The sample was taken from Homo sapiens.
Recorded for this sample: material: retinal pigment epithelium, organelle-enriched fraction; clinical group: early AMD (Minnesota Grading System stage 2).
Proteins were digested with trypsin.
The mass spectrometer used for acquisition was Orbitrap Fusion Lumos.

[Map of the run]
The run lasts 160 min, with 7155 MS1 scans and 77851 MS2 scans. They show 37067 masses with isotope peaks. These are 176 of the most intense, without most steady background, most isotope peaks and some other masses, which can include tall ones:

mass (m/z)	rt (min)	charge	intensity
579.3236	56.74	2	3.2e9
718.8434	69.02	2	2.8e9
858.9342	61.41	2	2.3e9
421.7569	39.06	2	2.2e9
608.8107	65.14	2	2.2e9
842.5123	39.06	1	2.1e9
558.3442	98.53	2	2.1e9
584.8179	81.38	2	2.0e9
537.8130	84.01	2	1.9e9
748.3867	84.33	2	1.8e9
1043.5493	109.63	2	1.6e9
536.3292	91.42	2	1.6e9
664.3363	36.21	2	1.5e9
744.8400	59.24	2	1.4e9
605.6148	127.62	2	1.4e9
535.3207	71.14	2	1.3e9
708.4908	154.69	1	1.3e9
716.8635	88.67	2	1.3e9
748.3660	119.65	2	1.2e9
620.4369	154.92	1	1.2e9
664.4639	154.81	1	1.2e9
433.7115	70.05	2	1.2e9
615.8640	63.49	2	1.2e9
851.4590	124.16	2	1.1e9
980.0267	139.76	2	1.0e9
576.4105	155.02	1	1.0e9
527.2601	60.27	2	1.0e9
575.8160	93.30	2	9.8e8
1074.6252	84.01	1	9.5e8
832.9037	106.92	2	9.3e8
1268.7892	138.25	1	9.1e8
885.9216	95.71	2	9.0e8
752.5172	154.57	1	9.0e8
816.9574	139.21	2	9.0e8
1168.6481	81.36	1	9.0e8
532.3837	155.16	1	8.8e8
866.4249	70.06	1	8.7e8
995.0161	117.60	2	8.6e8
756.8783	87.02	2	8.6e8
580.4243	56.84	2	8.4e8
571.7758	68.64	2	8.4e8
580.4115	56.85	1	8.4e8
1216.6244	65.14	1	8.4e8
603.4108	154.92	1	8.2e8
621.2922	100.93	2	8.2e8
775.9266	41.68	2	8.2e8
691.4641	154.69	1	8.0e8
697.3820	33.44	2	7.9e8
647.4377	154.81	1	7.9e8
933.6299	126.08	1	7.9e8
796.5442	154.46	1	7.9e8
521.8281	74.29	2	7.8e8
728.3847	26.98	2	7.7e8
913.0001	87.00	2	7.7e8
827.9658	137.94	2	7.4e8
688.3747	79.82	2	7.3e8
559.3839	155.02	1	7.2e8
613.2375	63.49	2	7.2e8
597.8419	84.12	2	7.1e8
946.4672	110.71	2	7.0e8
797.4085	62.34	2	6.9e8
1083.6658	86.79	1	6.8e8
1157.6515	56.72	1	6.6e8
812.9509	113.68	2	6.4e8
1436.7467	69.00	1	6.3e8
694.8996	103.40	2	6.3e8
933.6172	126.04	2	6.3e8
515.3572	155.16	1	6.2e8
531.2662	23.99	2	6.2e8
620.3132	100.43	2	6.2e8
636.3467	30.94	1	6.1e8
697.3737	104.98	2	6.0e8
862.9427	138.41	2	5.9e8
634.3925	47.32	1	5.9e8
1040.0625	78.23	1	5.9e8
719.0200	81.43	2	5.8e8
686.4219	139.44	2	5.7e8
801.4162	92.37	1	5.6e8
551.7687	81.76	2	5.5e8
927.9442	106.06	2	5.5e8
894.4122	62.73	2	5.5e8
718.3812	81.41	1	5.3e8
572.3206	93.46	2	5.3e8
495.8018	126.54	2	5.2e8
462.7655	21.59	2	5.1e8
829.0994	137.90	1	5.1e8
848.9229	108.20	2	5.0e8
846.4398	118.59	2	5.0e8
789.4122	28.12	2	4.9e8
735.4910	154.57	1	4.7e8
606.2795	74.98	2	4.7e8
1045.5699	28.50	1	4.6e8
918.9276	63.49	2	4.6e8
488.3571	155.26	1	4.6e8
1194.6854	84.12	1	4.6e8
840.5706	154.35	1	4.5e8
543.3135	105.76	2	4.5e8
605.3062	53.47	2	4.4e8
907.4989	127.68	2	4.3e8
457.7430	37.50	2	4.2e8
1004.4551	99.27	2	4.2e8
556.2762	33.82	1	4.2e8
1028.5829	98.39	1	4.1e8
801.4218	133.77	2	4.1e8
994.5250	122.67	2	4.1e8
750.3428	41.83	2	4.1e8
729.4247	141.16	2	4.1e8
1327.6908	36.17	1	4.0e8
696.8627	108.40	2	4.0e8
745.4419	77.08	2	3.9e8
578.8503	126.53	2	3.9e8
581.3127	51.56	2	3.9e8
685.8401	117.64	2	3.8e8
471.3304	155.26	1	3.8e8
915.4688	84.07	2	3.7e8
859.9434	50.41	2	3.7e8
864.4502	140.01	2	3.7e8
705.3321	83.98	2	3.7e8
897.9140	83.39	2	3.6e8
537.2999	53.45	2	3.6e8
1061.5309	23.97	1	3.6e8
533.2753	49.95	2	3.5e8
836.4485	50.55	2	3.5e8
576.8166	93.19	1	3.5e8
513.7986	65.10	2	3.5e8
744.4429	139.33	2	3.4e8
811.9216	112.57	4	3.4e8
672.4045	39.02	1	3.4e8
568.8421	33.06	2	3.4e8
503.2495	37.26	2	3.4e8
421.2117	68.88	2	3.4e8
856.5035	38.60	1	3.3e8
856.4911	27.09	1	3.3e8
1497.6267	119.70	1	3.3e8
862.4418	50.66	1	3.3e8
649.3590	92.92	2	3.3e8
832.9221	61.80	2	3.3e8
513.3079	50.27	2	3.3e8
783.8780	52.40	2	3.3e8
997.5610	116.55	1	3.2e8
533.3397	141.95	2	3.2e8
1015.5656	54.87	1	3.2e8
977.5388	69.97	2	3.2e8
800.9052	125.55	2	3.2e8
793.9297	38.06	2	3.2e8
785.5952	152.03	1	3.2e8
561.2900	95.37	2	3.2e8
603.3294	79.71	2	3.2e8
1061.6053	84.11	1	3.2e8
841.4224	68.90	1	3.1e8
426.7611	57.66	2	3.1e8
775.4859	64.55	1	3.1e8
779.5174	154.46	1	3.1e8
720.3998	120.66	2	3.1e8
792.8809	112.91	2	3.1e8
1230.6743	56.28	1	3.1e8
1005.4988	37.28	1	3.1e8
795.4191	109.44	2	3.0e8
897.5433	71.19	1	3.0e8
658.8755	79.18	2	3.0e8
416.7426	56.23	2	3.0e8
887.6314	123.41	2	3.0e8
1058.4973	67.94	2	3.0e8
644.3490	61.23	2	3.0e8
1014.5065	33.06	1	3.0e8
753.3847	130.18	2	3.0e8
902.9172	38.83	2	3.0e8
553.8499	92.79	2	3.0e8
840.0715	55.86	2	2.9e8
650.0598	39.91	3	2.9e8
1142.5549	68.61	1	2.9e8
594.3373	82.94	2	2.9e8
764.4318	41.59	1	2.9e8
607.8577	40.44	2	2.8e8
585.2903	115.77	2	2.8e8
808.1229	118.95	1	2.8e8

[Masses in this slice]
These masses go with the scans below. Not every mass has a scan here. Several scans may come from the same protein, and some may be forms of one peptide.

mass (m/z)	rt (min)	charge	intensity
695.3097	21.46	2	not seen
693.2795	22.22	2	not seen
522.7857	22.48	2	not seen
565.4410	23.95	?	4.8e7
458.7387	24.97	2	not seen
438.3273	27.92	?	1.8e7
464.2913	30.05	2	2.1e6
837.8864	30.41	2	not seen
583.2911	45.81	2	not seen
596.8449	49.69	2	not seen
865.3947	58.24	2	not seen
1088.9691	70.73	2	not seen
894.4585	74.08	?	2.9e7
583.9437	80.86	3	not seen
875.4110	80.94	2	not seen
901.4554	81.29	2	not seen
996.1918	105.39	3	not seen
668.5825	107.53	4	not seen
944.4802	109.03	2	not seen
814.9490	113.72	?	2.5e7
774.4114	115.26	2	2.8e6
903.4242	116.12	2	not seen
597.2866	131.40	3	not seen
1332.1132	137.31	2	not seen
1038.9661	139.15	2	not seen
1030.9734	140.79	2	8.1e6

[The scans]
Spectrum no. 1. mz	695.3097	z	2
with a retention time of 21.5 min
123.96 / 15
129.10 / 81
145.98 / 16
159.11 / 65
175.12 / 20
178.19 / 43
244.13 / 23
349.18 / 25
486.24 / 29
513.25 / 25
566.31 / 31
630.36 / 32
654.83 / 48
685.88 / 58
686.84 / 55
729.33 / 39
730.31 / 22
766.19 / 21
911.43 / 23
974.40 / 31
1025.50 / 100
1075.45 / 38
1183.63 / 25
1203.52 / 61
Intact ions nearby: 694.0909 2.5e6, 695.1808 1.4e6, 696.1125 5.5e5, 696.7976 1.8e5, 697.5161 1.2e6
Marked peaks:
y1	175.12
y3	349.18
y4	486.24
y6	729.33
y8	974.40
y9	1075.45
y11	1203.52
b3	244.13
a2	159.11
Possible identities:
  SVGATNMNEHSSR | 0.99
Protein: Kinesin-like protein KIF3A (KIF3A, Q9Y496) (or a close relative)

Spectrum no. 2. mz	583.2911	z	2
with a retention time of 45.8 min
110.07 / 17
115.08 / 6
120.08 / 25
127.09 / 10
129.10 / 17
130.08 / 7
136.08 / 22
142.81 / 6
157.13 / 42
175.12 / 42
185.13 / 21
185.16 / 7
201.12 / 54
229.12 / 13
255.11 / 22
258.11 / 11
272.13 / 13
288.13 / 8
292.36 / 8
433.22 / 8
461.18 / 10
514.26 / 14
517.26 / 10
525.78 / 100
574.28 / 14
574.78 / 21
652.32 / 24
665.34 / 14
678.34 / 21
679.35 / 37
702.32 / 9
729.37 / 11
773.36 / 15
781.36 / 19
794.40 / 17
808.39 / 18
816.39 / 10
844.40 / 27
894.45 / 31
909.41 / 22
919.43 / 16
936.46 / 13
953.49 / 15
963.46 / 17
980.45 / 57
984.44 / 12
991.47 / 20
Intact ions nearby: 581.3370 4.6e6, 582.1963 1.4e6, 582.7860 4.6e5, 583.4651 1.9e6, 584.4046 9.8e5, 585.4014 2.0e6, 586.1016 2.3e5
Marked peaks:
y1	175.12
y6	652.32
y7	781.36
y8	894.45
y9++	525.78
b2	272.13
b4	514.26
b6	702.32
b7	773.36
b8	844.40
b9	991.47
y9-NH3++	517.26
b2-NH3	255.11
prec-H2O++	574.28
prec-NH3++	574.78
immonium F	120.08
Possible identities:
  DRLEGMAAFR | 0.99
Protein: Enoyl-CoA hydratase domain-containing protein 2, mitochondrial (ECHDC2, Q86YB7)

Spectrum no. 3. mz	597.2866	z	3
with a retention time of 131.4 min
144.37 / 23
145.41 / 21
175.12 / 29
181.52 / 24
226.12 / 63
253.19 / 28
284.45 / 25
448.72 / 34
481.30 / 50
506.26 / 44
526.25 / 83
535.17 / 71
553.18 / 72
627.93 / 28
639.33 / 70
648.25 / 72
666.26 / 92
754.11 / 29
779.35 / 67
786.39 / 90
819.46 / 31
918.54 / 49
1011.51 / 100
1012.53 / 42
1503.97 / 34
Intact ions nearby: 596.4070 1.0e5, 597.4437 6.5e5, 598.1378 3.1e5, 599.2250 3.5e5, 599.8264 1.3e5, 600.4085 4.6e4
Marked peaks:
y1	175.12
y4	526.25
y5	639.33
y6	786.39
y8	1011.51
y8++	506.26
b5	553.18
b6	666.26
b7	779.35
b5-H2O	535.17
b6-H2O	648.25
internal PQ	226.12
Possible identities:
  C(cam)HGN(-nh3)TLLPQFLGMYR | 0.70
  something else | 0.30
Protein: Phosphatidylinositol 5-phosphate 4-kinase type-2 gamma (PIP4K2C, Q8TBX8) (or a close relative), if the peptide is right

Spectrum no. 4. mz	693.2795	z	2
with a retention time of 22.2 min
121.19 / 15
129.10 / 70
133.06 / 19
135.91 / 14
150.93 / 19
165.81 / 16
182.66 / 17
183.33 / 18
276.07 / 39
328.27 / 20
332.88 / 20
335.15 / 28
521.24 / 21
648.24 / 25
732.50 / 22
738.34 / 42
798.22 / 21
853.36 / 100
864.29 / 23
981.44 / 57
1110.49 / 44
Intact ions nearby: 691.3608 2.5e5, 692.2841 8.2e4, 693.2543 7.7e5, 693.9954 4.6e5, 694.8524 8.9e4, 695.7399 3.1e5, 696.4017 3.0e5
Marked peaks:
y2	335.15
y5	738.34
y6	853.36
y7	981.44
y8	1110.49
b2	276.07
b5	648.24
Possible identities:
  DC(cam)EKDQFQC(cam)R | 0.99
Protein: Low-density lipoprotein receptor-related protein 8 (LRP8, Q14114)

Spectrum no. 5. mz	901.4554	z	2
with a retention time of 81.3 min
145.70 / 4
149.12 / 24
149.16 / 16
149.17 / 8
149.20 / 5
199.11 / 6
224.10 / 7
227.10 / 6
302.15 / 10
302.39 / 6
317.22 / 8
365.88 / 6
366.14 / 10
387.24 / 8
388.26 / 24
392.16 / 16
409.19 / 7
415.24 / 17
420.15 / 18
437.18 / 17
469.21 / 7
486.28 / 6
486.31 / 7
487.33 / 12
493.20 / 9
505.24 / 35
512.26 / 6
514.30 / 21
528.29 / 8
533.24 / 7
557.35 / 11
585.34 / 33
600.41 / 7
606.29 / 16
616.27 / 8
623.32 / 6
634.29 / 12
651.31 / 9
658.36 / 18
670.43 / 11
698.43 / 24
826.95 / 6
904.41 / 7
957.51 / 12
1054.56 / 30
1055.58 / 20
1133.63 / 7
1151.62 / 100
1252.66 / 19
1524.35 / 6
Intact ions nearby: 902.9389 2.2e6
Marked peaks:
y5	658.36
y8	957.51
y9	1054.56
y10	1151.62
y11	1252.66
b4	366.14
b5	437.18
b7	651.31
y3-NH3	415.24
b5-NH3	420.15
b6-NH3	533.24
b7-NH3	634.29
a3	224.10
a5	409.19
a7	623.32
Possible identities:
  D(-h2o)GPNALTPPPTTPEWVK | 0.35
  something else | 0.65
Protein: Sodium/potassium-transporting ATPase subunit alpha-3 (ATP1A3, P13637) (or a close relative), if the peptide is right

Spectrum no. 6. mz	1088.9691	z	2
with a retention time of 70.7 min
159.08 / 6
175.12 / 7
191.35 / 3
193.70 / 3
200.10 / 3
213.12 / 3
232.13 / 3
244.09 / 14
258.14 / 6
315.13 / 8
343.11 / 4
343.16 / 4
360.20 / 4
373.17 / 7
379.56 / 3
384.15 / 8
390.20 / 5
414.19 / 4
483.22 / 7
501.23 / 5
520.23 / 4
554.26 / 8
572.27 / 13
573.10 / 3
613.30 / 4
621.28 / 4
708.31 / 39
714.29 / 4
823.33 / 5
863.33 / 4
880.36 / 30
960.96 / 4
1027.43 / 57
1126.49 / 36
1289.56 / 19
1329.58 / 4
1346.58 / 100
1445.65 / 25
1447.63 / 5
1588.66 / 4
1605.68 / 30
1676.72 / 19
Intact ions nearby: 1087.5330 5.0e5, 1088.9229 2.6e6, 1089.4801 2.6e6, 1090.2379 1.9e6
Marked peaks:
y1	175.12
y3	360.20
y4	520.23
y5	621.28
y6	708.31
y7	823.33
y8	880.36
y9	1027.43
y10	1126.49
y11	1289.56
y12	1346.58
y13	1445.65
y14	1605.68
y15	1676.72
b2	159.08
b3	258.14
b4	373.17
b5	501.23
b6	572.27
y8-NH3	863.33
y14-NH3	1588.66
b5-H2O	483.22
b6-H2O	554.26
b7-H2O	714.29
internal QA	200.10
internal DQ	244.09
internal DQA	315.13
internal VDQ	343.16
Possible identities:
  SAVDQAC(cam)VGYVFGDSTC(cam)GQR | 0.99
Protein: Sterol carrier protein 2 (SCP2, P22307)

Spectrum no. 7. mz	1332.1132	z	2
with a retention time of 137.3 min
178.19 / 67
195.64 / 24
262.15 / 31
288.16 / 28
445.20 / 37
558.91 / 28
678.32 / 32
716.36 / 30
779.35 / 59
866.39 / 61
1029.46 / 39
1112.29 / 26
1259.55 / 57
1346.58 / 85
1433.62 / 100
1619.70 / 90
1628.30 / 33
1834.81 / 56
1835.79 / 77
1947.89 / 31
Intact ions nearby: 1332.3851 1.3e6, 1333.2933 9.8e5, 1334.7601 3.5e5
Marked peaks:
y2	262.15
y5	678.32
y6	779.35
y7	866.39
y8	1029.46
y10	1259.55
y11	1346.58
y12	1433.62
y13	1619.70
y15	1834.81
y16	1947.89
b7	716.36
internal PAFE	445.20
Possible identities:
  ALSPAFELSQWSSTEYSTWTESR | 0.99
Protein: Nicastrin (NCSTN, Q92542)

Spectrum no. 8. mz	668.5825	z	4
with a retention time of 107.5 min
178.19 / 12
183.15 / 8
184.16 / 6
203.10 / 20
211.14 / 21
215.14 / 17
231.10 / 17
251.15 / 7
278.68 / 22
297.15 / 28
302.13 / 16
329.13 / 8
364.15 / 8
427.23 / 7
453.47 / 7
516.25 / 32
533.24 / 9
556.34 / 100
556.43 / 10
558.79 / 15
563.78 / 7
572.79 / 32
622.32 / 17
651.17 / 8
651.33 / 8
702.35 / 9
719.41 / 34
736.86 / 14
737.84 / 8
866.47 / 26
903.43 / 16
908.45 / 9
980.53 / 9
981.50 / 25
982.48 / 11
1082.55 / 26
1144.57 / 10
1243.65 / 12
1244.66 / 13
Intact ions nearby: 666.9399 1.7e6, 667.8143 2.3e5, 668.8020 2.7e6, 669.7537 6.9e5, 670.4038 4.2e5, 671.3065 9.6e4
Marked peaks:
y5	556.34
y5++	278.68
y6	719.41
y7	866.47
y8	981.50
y9	1082.55
b2	231.10
b3	302.13
b9++	516.25
b10	1144.57
b10++	572.79
b11	1243.65
b11++	622.32
b12++	702.35
b16++	903.43
b13-H2O++	736.86
a2	203.10
internal PAQ	297.15
internal TDF	364.15
Possible identities:
  TEALN(deam)HHNLLVC(cam)SVTDFYPAQIK | 0.50
  TEALNHHN(deam)LLVC(cam)SVTDFYPAQIK | 0.40
Protein: HLA class II histocompatibility antigen, DQ beta 1 chain (HLA-DQB1, P01920) (or a close relative)

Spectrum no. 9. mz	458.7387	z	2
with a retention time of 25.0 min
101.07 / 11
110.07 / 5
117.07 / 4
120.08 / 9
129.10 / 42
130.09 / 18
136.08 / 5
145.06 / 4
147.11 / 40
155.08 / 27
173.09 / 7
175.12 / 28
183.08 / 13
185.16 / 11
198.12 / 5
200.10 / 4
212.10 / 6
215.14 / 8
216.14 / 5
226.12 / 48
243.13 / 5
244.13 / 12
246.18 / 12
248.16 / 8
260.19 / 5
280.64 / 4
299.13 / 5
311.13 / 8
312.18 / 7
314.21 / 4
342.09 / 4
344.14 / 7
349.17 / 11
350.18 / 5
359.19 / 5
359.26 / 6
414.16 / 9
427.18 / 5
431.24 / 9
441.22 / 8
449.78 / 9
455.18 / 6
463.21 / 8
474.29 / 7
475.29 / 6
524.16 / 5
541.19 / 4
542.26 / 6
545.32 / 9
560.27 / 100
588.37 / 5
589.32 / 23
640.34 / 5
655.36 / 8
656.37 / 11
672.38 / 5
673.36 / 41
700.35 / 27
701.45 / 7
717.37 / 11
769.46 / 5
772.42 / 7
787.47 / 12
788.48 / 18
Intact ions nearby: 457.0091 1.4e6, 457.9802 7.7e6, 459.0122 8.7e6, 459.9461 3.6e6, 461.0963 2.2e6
Marked peaks:
y1	147.11
y3	349.17
y4	463.21
y5	560.27
y5++	280.64
y6	673.36
y7	772.42
b2	145.06
b3	244.13
y1-H2O	129.10
y1-NH3	130.09
b3-H2O	226.12
a2	117.07
a3	216.14
internal PNS	299.13
internal PNSD	414.16
Possible identities:
  GSVLPNSDK | 0.99
Protein: Sterol carrier protein 2 (SCP2, P22307)
Another precursor seems to contribute: EAQDDLVK [z=2] - y2 246.18, y3 359.26, y4 474.29, y5 589.32, y6 717.37

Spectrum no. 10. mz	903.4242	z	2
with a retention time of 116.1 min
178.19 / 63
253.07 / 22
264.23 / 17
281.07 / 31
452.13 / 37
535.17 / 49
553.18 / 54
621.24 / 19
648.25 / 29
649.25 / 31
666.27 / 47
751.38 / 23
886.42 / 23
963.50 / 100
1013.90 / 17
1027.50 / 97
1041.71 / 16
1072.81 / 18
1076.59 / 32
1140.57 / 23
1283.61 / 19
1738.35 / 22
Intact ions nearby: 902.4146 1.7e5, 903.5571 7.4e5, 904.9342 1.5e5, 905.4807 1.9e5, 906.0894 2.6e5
Marked peaks:
y8	1027.50
y9	1140.57
b2	281.07
b4	452.13
b5	553.18
b6	666.27
y8-CH4SO	963.50
y9-CH4SO	1076.59
b5-H2O	535.17
b6-H2O	648.25
a2	253.07
Possible identities:
  C(pyrocam)HGNTLLPQFLGM(ox)YR | 0.35
  something else | 0.65
Protein: Phosphatidylinositol 5-phosphate 4-kinase type-2 gamma (PIP4K2C, Q8TBX8) (or a close relative), if the peptide is right

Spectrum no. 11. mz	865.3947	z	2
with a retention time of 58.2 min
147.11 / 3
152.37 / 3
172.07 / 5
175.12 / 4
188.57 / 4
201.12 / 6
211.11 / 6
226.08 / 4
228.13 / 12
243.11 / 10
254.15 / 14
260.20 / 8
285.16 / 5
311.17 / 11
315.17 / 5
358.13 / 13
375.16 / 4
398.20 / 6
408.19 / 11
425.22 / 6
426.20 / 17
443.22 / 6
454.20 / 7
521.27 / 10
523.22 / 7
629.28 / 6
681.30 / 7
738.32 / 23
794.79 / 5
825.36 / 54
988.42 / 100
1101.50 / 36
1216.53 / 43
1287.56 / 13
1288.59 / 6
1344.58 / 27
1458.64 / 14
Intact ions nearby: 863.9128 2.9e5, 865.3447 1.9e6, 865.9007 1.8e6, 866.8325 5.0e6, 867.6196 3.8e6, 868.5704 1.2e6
Marked peaks:
y1	147.11
y2	260.20
y4	521.27
y5	681.30
y6	738.32
y7	825.36
y8	988.42
y9	1101.50
y10	1216.53
y11	1287.56
y12	1344.58
y13	1458.64
b5	443.22
b7	629.28
b3-H2O	254.15
b5-H2O	425.22
b5-NH3	426.20
internal NG	172.07
internal SL	201.12
internal LN	228.13
internal NGA	243.11
internal LNG	285.16
internal NGAD	358.13
Possible identities:
  ASLNGADIYSGC(cam)C(cam)TLK | 0.99
Protein: Heterogeneous nuclear ribonucleoprotein L (HNRNPL, P14866)

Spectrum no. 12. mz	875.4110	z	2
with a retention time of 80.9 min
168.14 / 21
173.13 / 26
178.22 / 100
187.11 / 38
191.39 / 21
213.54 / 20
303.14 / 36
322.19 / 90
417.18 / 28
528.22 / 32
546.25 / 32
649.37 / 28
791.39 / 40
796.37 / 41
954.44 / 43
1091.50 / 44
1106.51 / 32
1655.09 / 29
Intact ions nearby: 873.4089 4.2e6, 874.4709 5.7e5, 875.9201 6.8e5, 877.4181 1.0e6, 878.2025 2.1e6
Marked peaks:
y2	303.14
y6	791.39
y7	954.44
y8	1091.50
b5	546.25
b7	796.37
b9	1106.51
y4-NH3	528.22
a2	173.13
Possible identities:
  VTSEELHYFVQNHF | 0.90
Protein: Cytochrome b-c1 complex subunit 2, mitochondrial (UQCRC2, P22695)

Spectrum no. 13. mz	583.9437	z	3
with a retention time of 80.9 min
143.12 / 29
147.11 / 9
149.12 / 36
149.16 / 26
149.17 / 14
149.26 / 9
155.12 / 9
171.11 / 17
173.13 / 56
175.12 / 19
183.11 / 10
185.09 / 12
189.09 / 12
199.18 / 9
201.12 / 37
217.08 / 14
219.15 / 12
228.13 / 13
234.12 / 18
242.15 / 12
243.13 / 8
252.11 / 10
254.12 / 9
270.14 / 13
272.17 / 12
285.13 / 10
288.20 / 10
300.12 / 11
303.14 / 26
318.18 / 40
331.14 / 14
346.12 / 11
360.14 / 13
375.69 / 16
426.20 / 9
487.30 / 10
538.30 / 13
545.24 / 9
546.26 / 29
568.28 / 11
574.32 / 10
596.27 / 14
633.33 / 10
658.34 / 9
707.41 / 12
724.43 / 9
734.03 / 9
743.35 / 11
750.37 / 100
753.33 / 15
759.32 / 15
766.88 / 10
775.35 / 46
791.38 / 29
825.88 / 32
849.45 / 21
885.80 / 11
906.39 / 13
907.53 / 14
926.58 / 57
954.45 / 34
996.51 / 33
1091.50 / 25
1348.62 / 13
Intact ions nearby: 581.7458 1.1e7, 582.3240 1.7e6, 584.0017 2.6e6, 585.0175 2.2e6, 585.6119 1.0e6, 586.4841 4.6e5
Same neutral mass as scan 12, in a different charge state and at about the same time. Shared peaks include that scan's y2, y6, y7 and y8.
Marked peaks:
y2	303.14
y4	545.24
y6	791.38
y7	954.45
y8	1091.50
y8++	546.26
y12++	775.35
y13++	825.88
b2	201.12
y2-H2O	285.13
b2-H2O	183.11
b3-H2O	270.14
a2	173.13
internal SEE	346.12
Possible identities:
  VTSEELHYFVQNHF | 0.99
Protein: Cytochrome b-c1 complex subunit 2, mitochondrial (UQCRC2, P22695)

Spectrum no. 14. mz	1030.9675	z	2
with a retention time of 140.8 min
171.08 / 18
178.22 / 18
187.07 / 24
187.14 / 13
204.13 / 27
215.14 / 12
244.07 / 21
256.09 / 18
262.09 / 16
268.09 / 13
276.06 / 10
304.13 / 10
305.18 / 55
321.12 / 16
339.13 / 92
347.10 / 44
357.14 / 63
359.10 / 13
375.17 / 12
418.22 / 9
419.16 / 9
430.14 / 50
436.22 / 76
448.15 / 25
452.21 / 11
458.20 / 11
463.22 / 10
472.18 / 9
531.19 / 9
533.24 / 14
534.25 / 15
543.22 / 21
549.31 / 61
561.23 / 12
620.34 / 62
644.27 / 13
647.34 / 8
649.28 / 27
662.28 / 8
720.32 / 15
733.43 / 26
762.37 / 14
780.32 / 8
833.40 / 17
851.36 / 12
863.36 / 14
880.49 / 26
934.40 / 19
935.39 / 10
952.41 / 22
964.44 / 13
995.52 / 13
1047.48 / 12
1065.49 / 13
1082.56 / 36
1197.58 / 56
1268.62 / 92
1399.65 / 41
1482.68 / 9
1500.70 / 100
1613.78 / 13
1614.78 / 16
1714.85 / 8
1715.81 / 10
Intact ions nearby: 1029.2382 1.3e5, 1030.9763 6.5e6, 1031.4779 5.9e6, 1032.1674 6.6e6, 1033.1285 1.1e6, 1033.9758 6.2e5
Marked peaks:
y2	204.13
y3	305.18
y4	436.22
y5	549.31
y6	620.34
y7	733.43
y8	880.49
y9	995.52
y10	1082.56
y11	1197.58
y12	1268.62
y13	1399.65
y14	1500.70
y15	1613.78
y16	1714.85
b2	187.07
b3	347.10
b4	448.15
b5	561.23
b6	662.28
y14-H2O	1482.68
b4-H2O	430.14
b5-H2O	543.22
b6-H2O	644.27
a5	533.24
internal TI-CO	187.14
internal TI	215.14
internal C(cam)T-H2O	244.07
internal C(cam)T	262.09
internal DC(cam)	276.06
internal TMA	304.13
internal C(cam)TI	375.17
internal TMAD	419.16
y15 iso1	1614.78
Possible identities:
  ADC(cam)TITMADSDFLALMTGK | 0.99
Protein: Sterol carrier protein 2 (SCP2, P22307)

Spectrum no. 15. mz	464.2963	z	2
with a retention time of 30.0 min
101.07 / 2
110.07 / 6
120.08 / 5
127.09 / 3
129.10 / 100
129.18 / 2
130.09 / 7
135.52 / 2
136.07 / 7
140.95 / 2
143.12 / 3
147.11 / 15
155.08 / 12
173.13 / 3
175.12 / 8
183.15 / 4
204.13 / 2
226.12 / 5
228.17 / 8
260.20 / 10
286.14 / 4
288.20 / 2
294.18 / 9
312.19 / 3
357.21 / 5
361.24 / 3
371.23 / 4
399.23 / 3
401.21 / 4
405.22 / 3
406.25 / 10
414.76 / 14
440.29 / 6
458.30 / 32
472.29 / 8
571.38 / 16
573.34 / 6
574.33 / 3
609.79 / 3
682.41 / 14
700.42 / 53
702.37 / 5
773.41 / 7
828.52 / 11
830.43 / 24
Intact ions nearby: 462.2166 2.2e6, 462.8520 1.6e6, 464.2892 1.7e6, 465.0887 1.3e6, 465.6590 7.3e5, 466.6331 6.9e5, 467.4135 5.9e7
Marked peaks:
y1	147.11
y2	260.20
y3	361.24
y4	458.30
y5	571.38
y6	700.42
y7	828.52
y7++	414.76
b2	228.17
b3	357.21
y1-H2O	129.10
y1-NH3	130.09
y4-H2O	440.29
y6-H2O	682.41
y7-NH3++	406.25
internal LPT-H2O	294.18
internal LPT	312.19
internal KEL	371.23
Possible identities:
  VKELPTLK | 0.99
Protein: Phosphatidylinositol 5-phosphate 4-kinase type-2 gamma (PIP4K2C, Q8TBX8)

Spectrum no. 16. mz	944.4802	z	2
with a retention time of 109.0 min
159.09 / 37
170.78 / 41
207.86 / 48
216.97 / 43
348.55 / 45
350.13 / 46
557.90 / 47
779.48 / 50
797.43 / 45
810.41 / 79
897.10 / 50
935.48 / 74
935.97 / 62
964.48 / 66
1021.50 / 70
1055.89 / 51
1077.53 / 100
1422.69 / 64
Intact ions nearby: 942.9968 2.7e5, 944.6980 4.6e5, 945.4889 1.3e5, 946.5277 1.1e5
Marked peaks:
y8	810.41
y10	964.48
y11	1021.50
y16	1422.69
prec-H2O++	935.48
prec-NH3++	935.97
Possible identities:
  PPATVSAATAGPGPGFGFASK | 0.60
  something else | 0.40
Protein: Phosphatidylinositol 5-phosphate 4-kinase type-2 gamma (PIP4K2C, Q8TBX8), if the peptide is right

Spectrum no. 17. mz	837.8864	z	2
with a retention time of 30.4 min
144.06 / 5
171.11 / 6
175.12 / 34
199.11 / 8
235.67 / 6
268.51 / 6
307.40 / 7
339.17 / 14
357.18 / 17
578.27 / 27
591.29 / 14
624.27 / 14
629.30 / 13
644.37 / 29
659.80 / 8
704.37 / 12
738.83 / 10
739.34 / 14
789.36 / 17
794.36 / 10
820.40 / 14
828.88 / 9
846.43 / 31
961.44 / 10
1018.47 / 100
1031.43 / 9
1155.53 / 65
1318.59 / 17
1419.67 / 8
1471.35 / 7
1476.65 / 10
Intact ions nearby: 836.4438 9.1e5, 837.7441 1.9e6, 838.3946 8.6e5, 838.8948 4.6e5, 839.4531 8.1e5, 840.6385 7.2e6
Marked peaks:
y1	175.12
y5	644.37
y7	846.43
y8	961.44
y9	1018.47
y10	1155.53
y10++	578.27
y11	1318.59
y11++	659.80
y13	1476.65
y13++	738.83
y14++	789.36
b2	199.11
b4	357.18
b4-H2O	339.17
a2	171.11
prec-H2O++	828.88
y13++ iso1	739.34
Possible identities:
  PTGTYHGDSDLQLDR | 0.99
Protein: Tubulin beta chain (TUBB, P07437)

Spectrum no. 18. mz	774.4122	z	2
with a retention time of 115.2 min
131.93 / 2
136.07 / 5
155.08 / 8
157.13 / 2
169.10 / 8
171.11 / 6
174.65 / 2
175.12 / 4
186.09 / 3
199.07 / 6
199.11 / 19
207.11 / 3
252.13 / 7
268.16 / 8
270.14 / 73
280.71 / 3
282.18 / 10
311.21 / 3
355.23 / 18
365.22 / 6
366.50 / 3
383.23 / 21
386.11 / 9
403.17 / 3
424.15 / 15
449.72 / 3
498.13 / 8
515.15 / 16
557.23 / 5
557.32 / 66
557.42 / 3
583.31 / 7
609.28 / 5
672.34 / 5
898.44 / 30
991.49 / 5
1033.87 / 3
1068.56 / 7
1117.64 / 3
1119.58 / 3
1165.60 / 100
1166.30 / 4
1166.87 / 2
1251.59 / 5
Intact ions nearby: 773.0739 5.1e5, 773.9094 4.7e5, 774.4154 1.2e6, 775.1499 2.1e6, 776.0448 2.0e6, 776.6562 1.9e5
Marked peaks:
y1	175.12
y4	557.32
y5	672.34
y7	898.44
y7++	449.72
y9	1068.56
y10	1165.60
y10++	583.31
b2	199.11
b3	270.14
b4	383.23
b10	991.49
b3-H2O	252.13
b4-H2O	365.22
a2	171.11
a4	355.23
internal PG	155.08
internal PA	169.10
internal LPG	268.16
internal PAL	282.18
internal PGLPED	609.28
Possible identities:
  TPALPGLPEDPWVR | 0.99
Protein: Plexin-B1 (PLXNB1, O43157)

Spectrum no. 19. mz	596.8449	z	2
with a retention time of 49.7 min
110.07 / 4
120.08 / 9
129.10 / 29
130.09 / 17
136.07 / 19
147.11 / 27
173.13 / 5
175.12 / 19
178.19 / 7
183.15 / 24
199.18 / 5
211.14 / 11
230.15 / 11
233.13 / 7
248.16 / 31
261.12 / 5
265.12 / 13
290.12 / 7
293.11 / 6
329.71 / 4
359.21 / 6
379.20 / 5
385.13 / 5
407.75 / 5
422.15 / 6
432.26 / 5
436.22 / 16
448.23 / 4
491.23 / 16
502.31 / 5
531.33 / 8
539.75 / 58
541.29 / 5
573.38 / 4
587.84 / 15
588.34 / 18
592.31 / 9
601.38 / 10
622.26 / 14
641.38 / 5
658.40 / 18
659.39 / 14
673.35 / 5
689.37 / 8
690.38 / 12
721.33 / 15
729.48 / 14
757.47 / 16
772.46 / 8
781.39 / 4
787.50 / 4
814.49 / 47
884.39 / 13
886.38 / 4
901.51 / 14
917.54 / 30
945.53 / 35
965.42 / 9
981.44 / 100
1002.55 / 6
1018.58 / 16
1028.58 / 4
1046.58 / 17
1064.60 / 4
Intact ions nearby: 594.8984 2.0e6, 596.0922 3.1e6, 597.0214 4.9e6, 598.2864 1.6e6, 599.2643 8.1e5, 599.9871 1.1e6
Marked peaks:
y1	147.11
y2	248.16
y3	379.20
y4	436.22
y6	592.31
b4	502.31
b5	601.38
b6	658.40
b6++	329.71
b7	757.47
b8	814.49
b8++	407.75
b9	945.53
b10	1046.58
y1-H2O	129.10
y1-NH3	130.09
y2-H2O	230.15
y10-H2O	1018.58
b6-NH3	641.38
a5	573.38
a7	729.48
a9	917.54
prec-H2O++	587.84
prec-NH3++	588.34
internal GMT	290.12
immonium F	120.08
Possible identities:
  RVFVVGVGMTK | 0.99
Protein: Sterol carrier protein 2 (SCP2, P22307)
Another precursor seems to contribute: YEELQVTVGR [z=2] - y1 175.12, b2 293.11, b3 422.15, y4 432.26, y5 531.33, y7 772.46, y8 901.51

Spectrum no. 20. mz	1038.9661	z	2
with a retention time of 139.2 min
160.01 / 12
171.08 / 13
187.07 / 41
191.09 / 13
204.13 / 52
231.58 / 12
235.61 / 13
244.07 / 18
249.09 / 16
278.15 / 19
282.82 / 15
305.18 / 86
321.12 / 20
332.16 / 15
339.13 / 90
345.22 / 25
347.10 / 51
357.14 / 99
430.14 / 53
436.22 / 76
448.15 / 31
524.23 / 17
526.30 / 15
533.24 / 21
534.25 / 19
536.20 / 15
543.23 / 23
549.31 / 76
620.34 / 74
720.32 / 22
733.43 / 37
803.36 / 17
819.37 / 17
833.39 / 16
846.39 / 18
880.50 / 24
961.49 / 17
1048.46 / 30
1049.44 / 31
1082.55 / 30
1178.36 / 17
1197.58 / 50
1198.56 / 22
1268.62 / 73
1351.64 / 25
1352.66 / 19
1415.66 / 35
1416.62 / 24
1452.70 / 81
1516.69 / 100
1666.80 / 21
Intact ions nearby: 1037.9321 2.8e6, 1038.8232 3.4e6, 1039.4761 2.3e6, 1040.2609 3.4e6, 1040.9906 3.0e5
Against scan 14, this peptide measures about 16.00 Da heavier. Shared peaks include scan 14's y4, y5, y6, y7, y8, y10, y11 and y12. Moved by the same mass: that scan's y13 to 1415.66, y14 to 1516.69.
Marked peaks:
y2	204.13
y3	305.18
y4	436.22
y5	549.31
y6	620.34
y7	733.43
y8	880.50
y10	1082.55
y11	1197.58
y12	1268.62
y13	1415.66
y14	1516.69
b2	187.07
b3	347.10
b4	448.15
y14-CH4SO	1452.70
b4-H2O	430.14
b5-H2O	543.23
internal TM(ox)	249.09
Possible identities:
  ADC(cam)TITM(ox)ADSDFLALMTGK | 0.99
Protein: Sterol carrier protein 2 (SCP2, P22307)

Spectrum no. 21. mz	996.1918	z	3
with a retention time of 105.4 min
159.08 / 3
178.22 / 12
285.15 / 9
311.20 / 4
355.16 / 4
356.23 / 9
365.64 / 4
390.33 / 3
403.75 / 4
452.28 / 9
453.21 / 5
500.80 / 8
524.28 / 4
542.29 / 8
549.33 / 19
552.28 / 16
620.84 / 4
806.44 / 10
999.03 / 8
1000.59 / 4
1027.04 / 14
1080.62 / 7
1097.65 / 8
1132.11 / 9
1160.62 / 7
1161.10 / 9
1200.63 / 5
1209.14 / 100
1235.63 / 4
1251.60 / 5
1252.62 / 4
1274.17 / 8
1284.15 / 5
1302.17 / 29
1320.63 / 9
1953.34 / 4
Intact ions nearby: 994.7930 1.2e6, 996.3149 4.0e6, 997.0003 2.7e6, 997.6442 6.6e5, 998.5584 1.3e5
Marked peaks:
y7++	403.75
y8++	452.28
y9	1000.59
y9++	500.80
y10	1097.65
y10++	549.33
y22++	1027.04
y24++	1132.11
y25++	1160.62
y26++	1209.14
y28++	1302.17
b4	285.15
y10-NH3	1080.62
y26-NH3++	1200.63
b7-H2O	552.28
Possible identities:
  GGLGVGEPGPLGGGGSGGPQMGLPPPPPALRPR | 0.90
Protein: PDZ domain-containing protein GIPC1 (GIPC1, O14908)

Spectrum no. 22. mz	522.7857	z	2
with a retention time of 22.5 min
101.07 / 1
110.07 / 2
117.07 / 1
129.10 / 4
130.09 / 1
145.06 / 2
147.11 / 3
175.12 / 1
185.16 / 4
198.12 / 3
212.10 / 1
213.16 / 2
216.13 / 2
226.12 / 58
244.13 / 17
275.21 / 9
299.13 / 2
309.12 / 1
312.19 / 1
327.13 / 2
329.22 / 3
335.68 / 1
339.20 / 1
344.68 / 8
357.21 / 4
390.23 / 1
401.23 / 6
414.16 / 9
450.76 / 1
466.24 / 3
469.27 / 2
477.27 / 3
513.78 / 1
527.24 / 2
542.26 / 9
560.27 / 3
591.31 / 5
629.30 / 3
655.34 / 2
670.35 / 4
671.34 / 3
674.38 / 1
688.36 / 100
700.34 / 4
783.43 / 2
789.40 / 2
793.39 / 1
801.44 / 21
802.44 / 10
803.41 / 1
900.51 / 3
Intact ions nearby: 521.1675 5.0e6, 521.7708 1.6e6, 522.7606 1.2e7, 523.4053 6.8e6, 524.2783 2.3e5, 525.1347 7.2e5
Compared with scan 9, the neutral mass is about 128.09 Da heavier. Recurring here: scan 9's b2, b3 and y1. Moved by the same mass, divided by the ion's charge: that scan's y3 to 477.27 (y4 here), y4 to 591.31 (y5 here), y5 to 688.36 (y6 here), y5++ to 344.68 (y6++ here), y6 to 801.44 (y7 here).
Marked peaks:
y1	147.11
y2	275.21
y3	390.23
y4	477.27
y5	591.31
y6	688.36
y6++	344.68
y7	801.44
y7++	401.23
y8	900.51
y8++	450.76
b2	145.06
b3	244.13
b4	357.21
b7	655.34
y1-H2O	129.10
y1-NH3	130.09
y6-H2O	670.35
y6-H2O++	335.68
y7-H2O	783.43
b3-H2O	226.12
b4-H2O	339.20
a2	117.07
a3	216.13
a4	329.22
prec-H2O++	513.78
internal VL-CO	185.16
internal PN	212.10
internal VL	213.16
internal PNS	299.13
internal PNSD	414.16
internal PNSDK	542.26
Possible identities:
  GSVLPNSDKK | 0.99
Protein: Sterol carrier protein 2 (SCP2, P22307)

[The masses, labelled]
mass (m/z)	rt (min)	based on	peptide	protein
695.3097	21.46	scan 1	SVGATNMNEHSSR	KIF3A (or a close relative)
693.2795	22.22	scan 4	DC(cam)EKDQFQC(cam)R	LRP8
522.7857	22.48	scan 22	GSVLPNSDKK	SCP2
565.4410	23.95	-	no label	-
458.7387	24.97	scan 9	GSVLPNSDK	SCP2
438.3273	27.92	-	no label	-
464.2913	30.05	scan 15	VKELPTLK	PIP4K2C
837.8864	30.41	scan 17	PTGTYHGDSDLQLDR	TUBB
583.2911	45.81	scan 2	DRLEGMAAFR	ECHDC2
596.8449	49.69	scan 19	RVFVVGVGMTK	SCP2
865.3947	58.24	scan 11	ASLNGADIYSGC(cam)C(cam)TLK	HNRNPL
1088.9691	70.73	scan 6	SAVDQAC(cam)VGYVFGDSTC(cam)GQR	SCP2
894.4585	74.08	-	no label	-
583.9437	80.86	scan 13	VTSEELHYFVQNHF	UQCRC2
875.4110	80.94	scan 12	VTSEELHYFVQNHF	UQCRC2
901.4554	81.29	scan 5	D(-h2o)GPNALTPPPTTPEWVK (only a guess)	ATP1A3 (or a close relative), if the peptide is right
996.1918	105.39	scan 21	GGLGVGEPGPLGGGGSGGPQMGLPPPPPALRPR	GIPC1
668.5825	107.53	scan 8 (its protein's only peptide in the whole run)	TEALN(deam)HHNLLVC(cam)SVTDFYPAQIK (site uncertain)	HLA-DQB1 (or a close relative) (rests on one peptide)
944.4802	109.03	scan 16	PPATVSAATAGPGPGFGFASK (uncertain)	PIP4K2C, if the peptide is right
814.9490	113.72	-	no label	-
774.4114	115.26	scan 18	TPALPGLPEDPWVR	PLXNB1
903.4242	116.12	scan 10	C(pyrocam)HGNTLLPQFLGM(ox)YR (only a guess)	PIP4K2C (or a close relative), if the peptide is right
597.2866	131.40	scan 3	C(cam)HGN(-nh3)TLLPQFLGMYR (uncertain)	PIP4K2C (or a close relative), if the peptide is right
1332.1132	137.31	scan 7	ALSPAFELSQWSSTEYSTWTESR	NCSTN
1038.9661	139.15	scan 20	ADC(cam)TITM(ox)ADSDFLALMTGK	SCP2
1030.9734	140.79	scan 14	ADC(cam)TITMADSDFLALMTGK	SCP2

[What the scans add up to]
- Scans 6, 9, 14, 19, 20 and 22: 5 peptides of Sterol carrier protein 2 (SCP2, P22307). These scans cover residues 13-23, 55-74 and 483-511 of its 547 residues.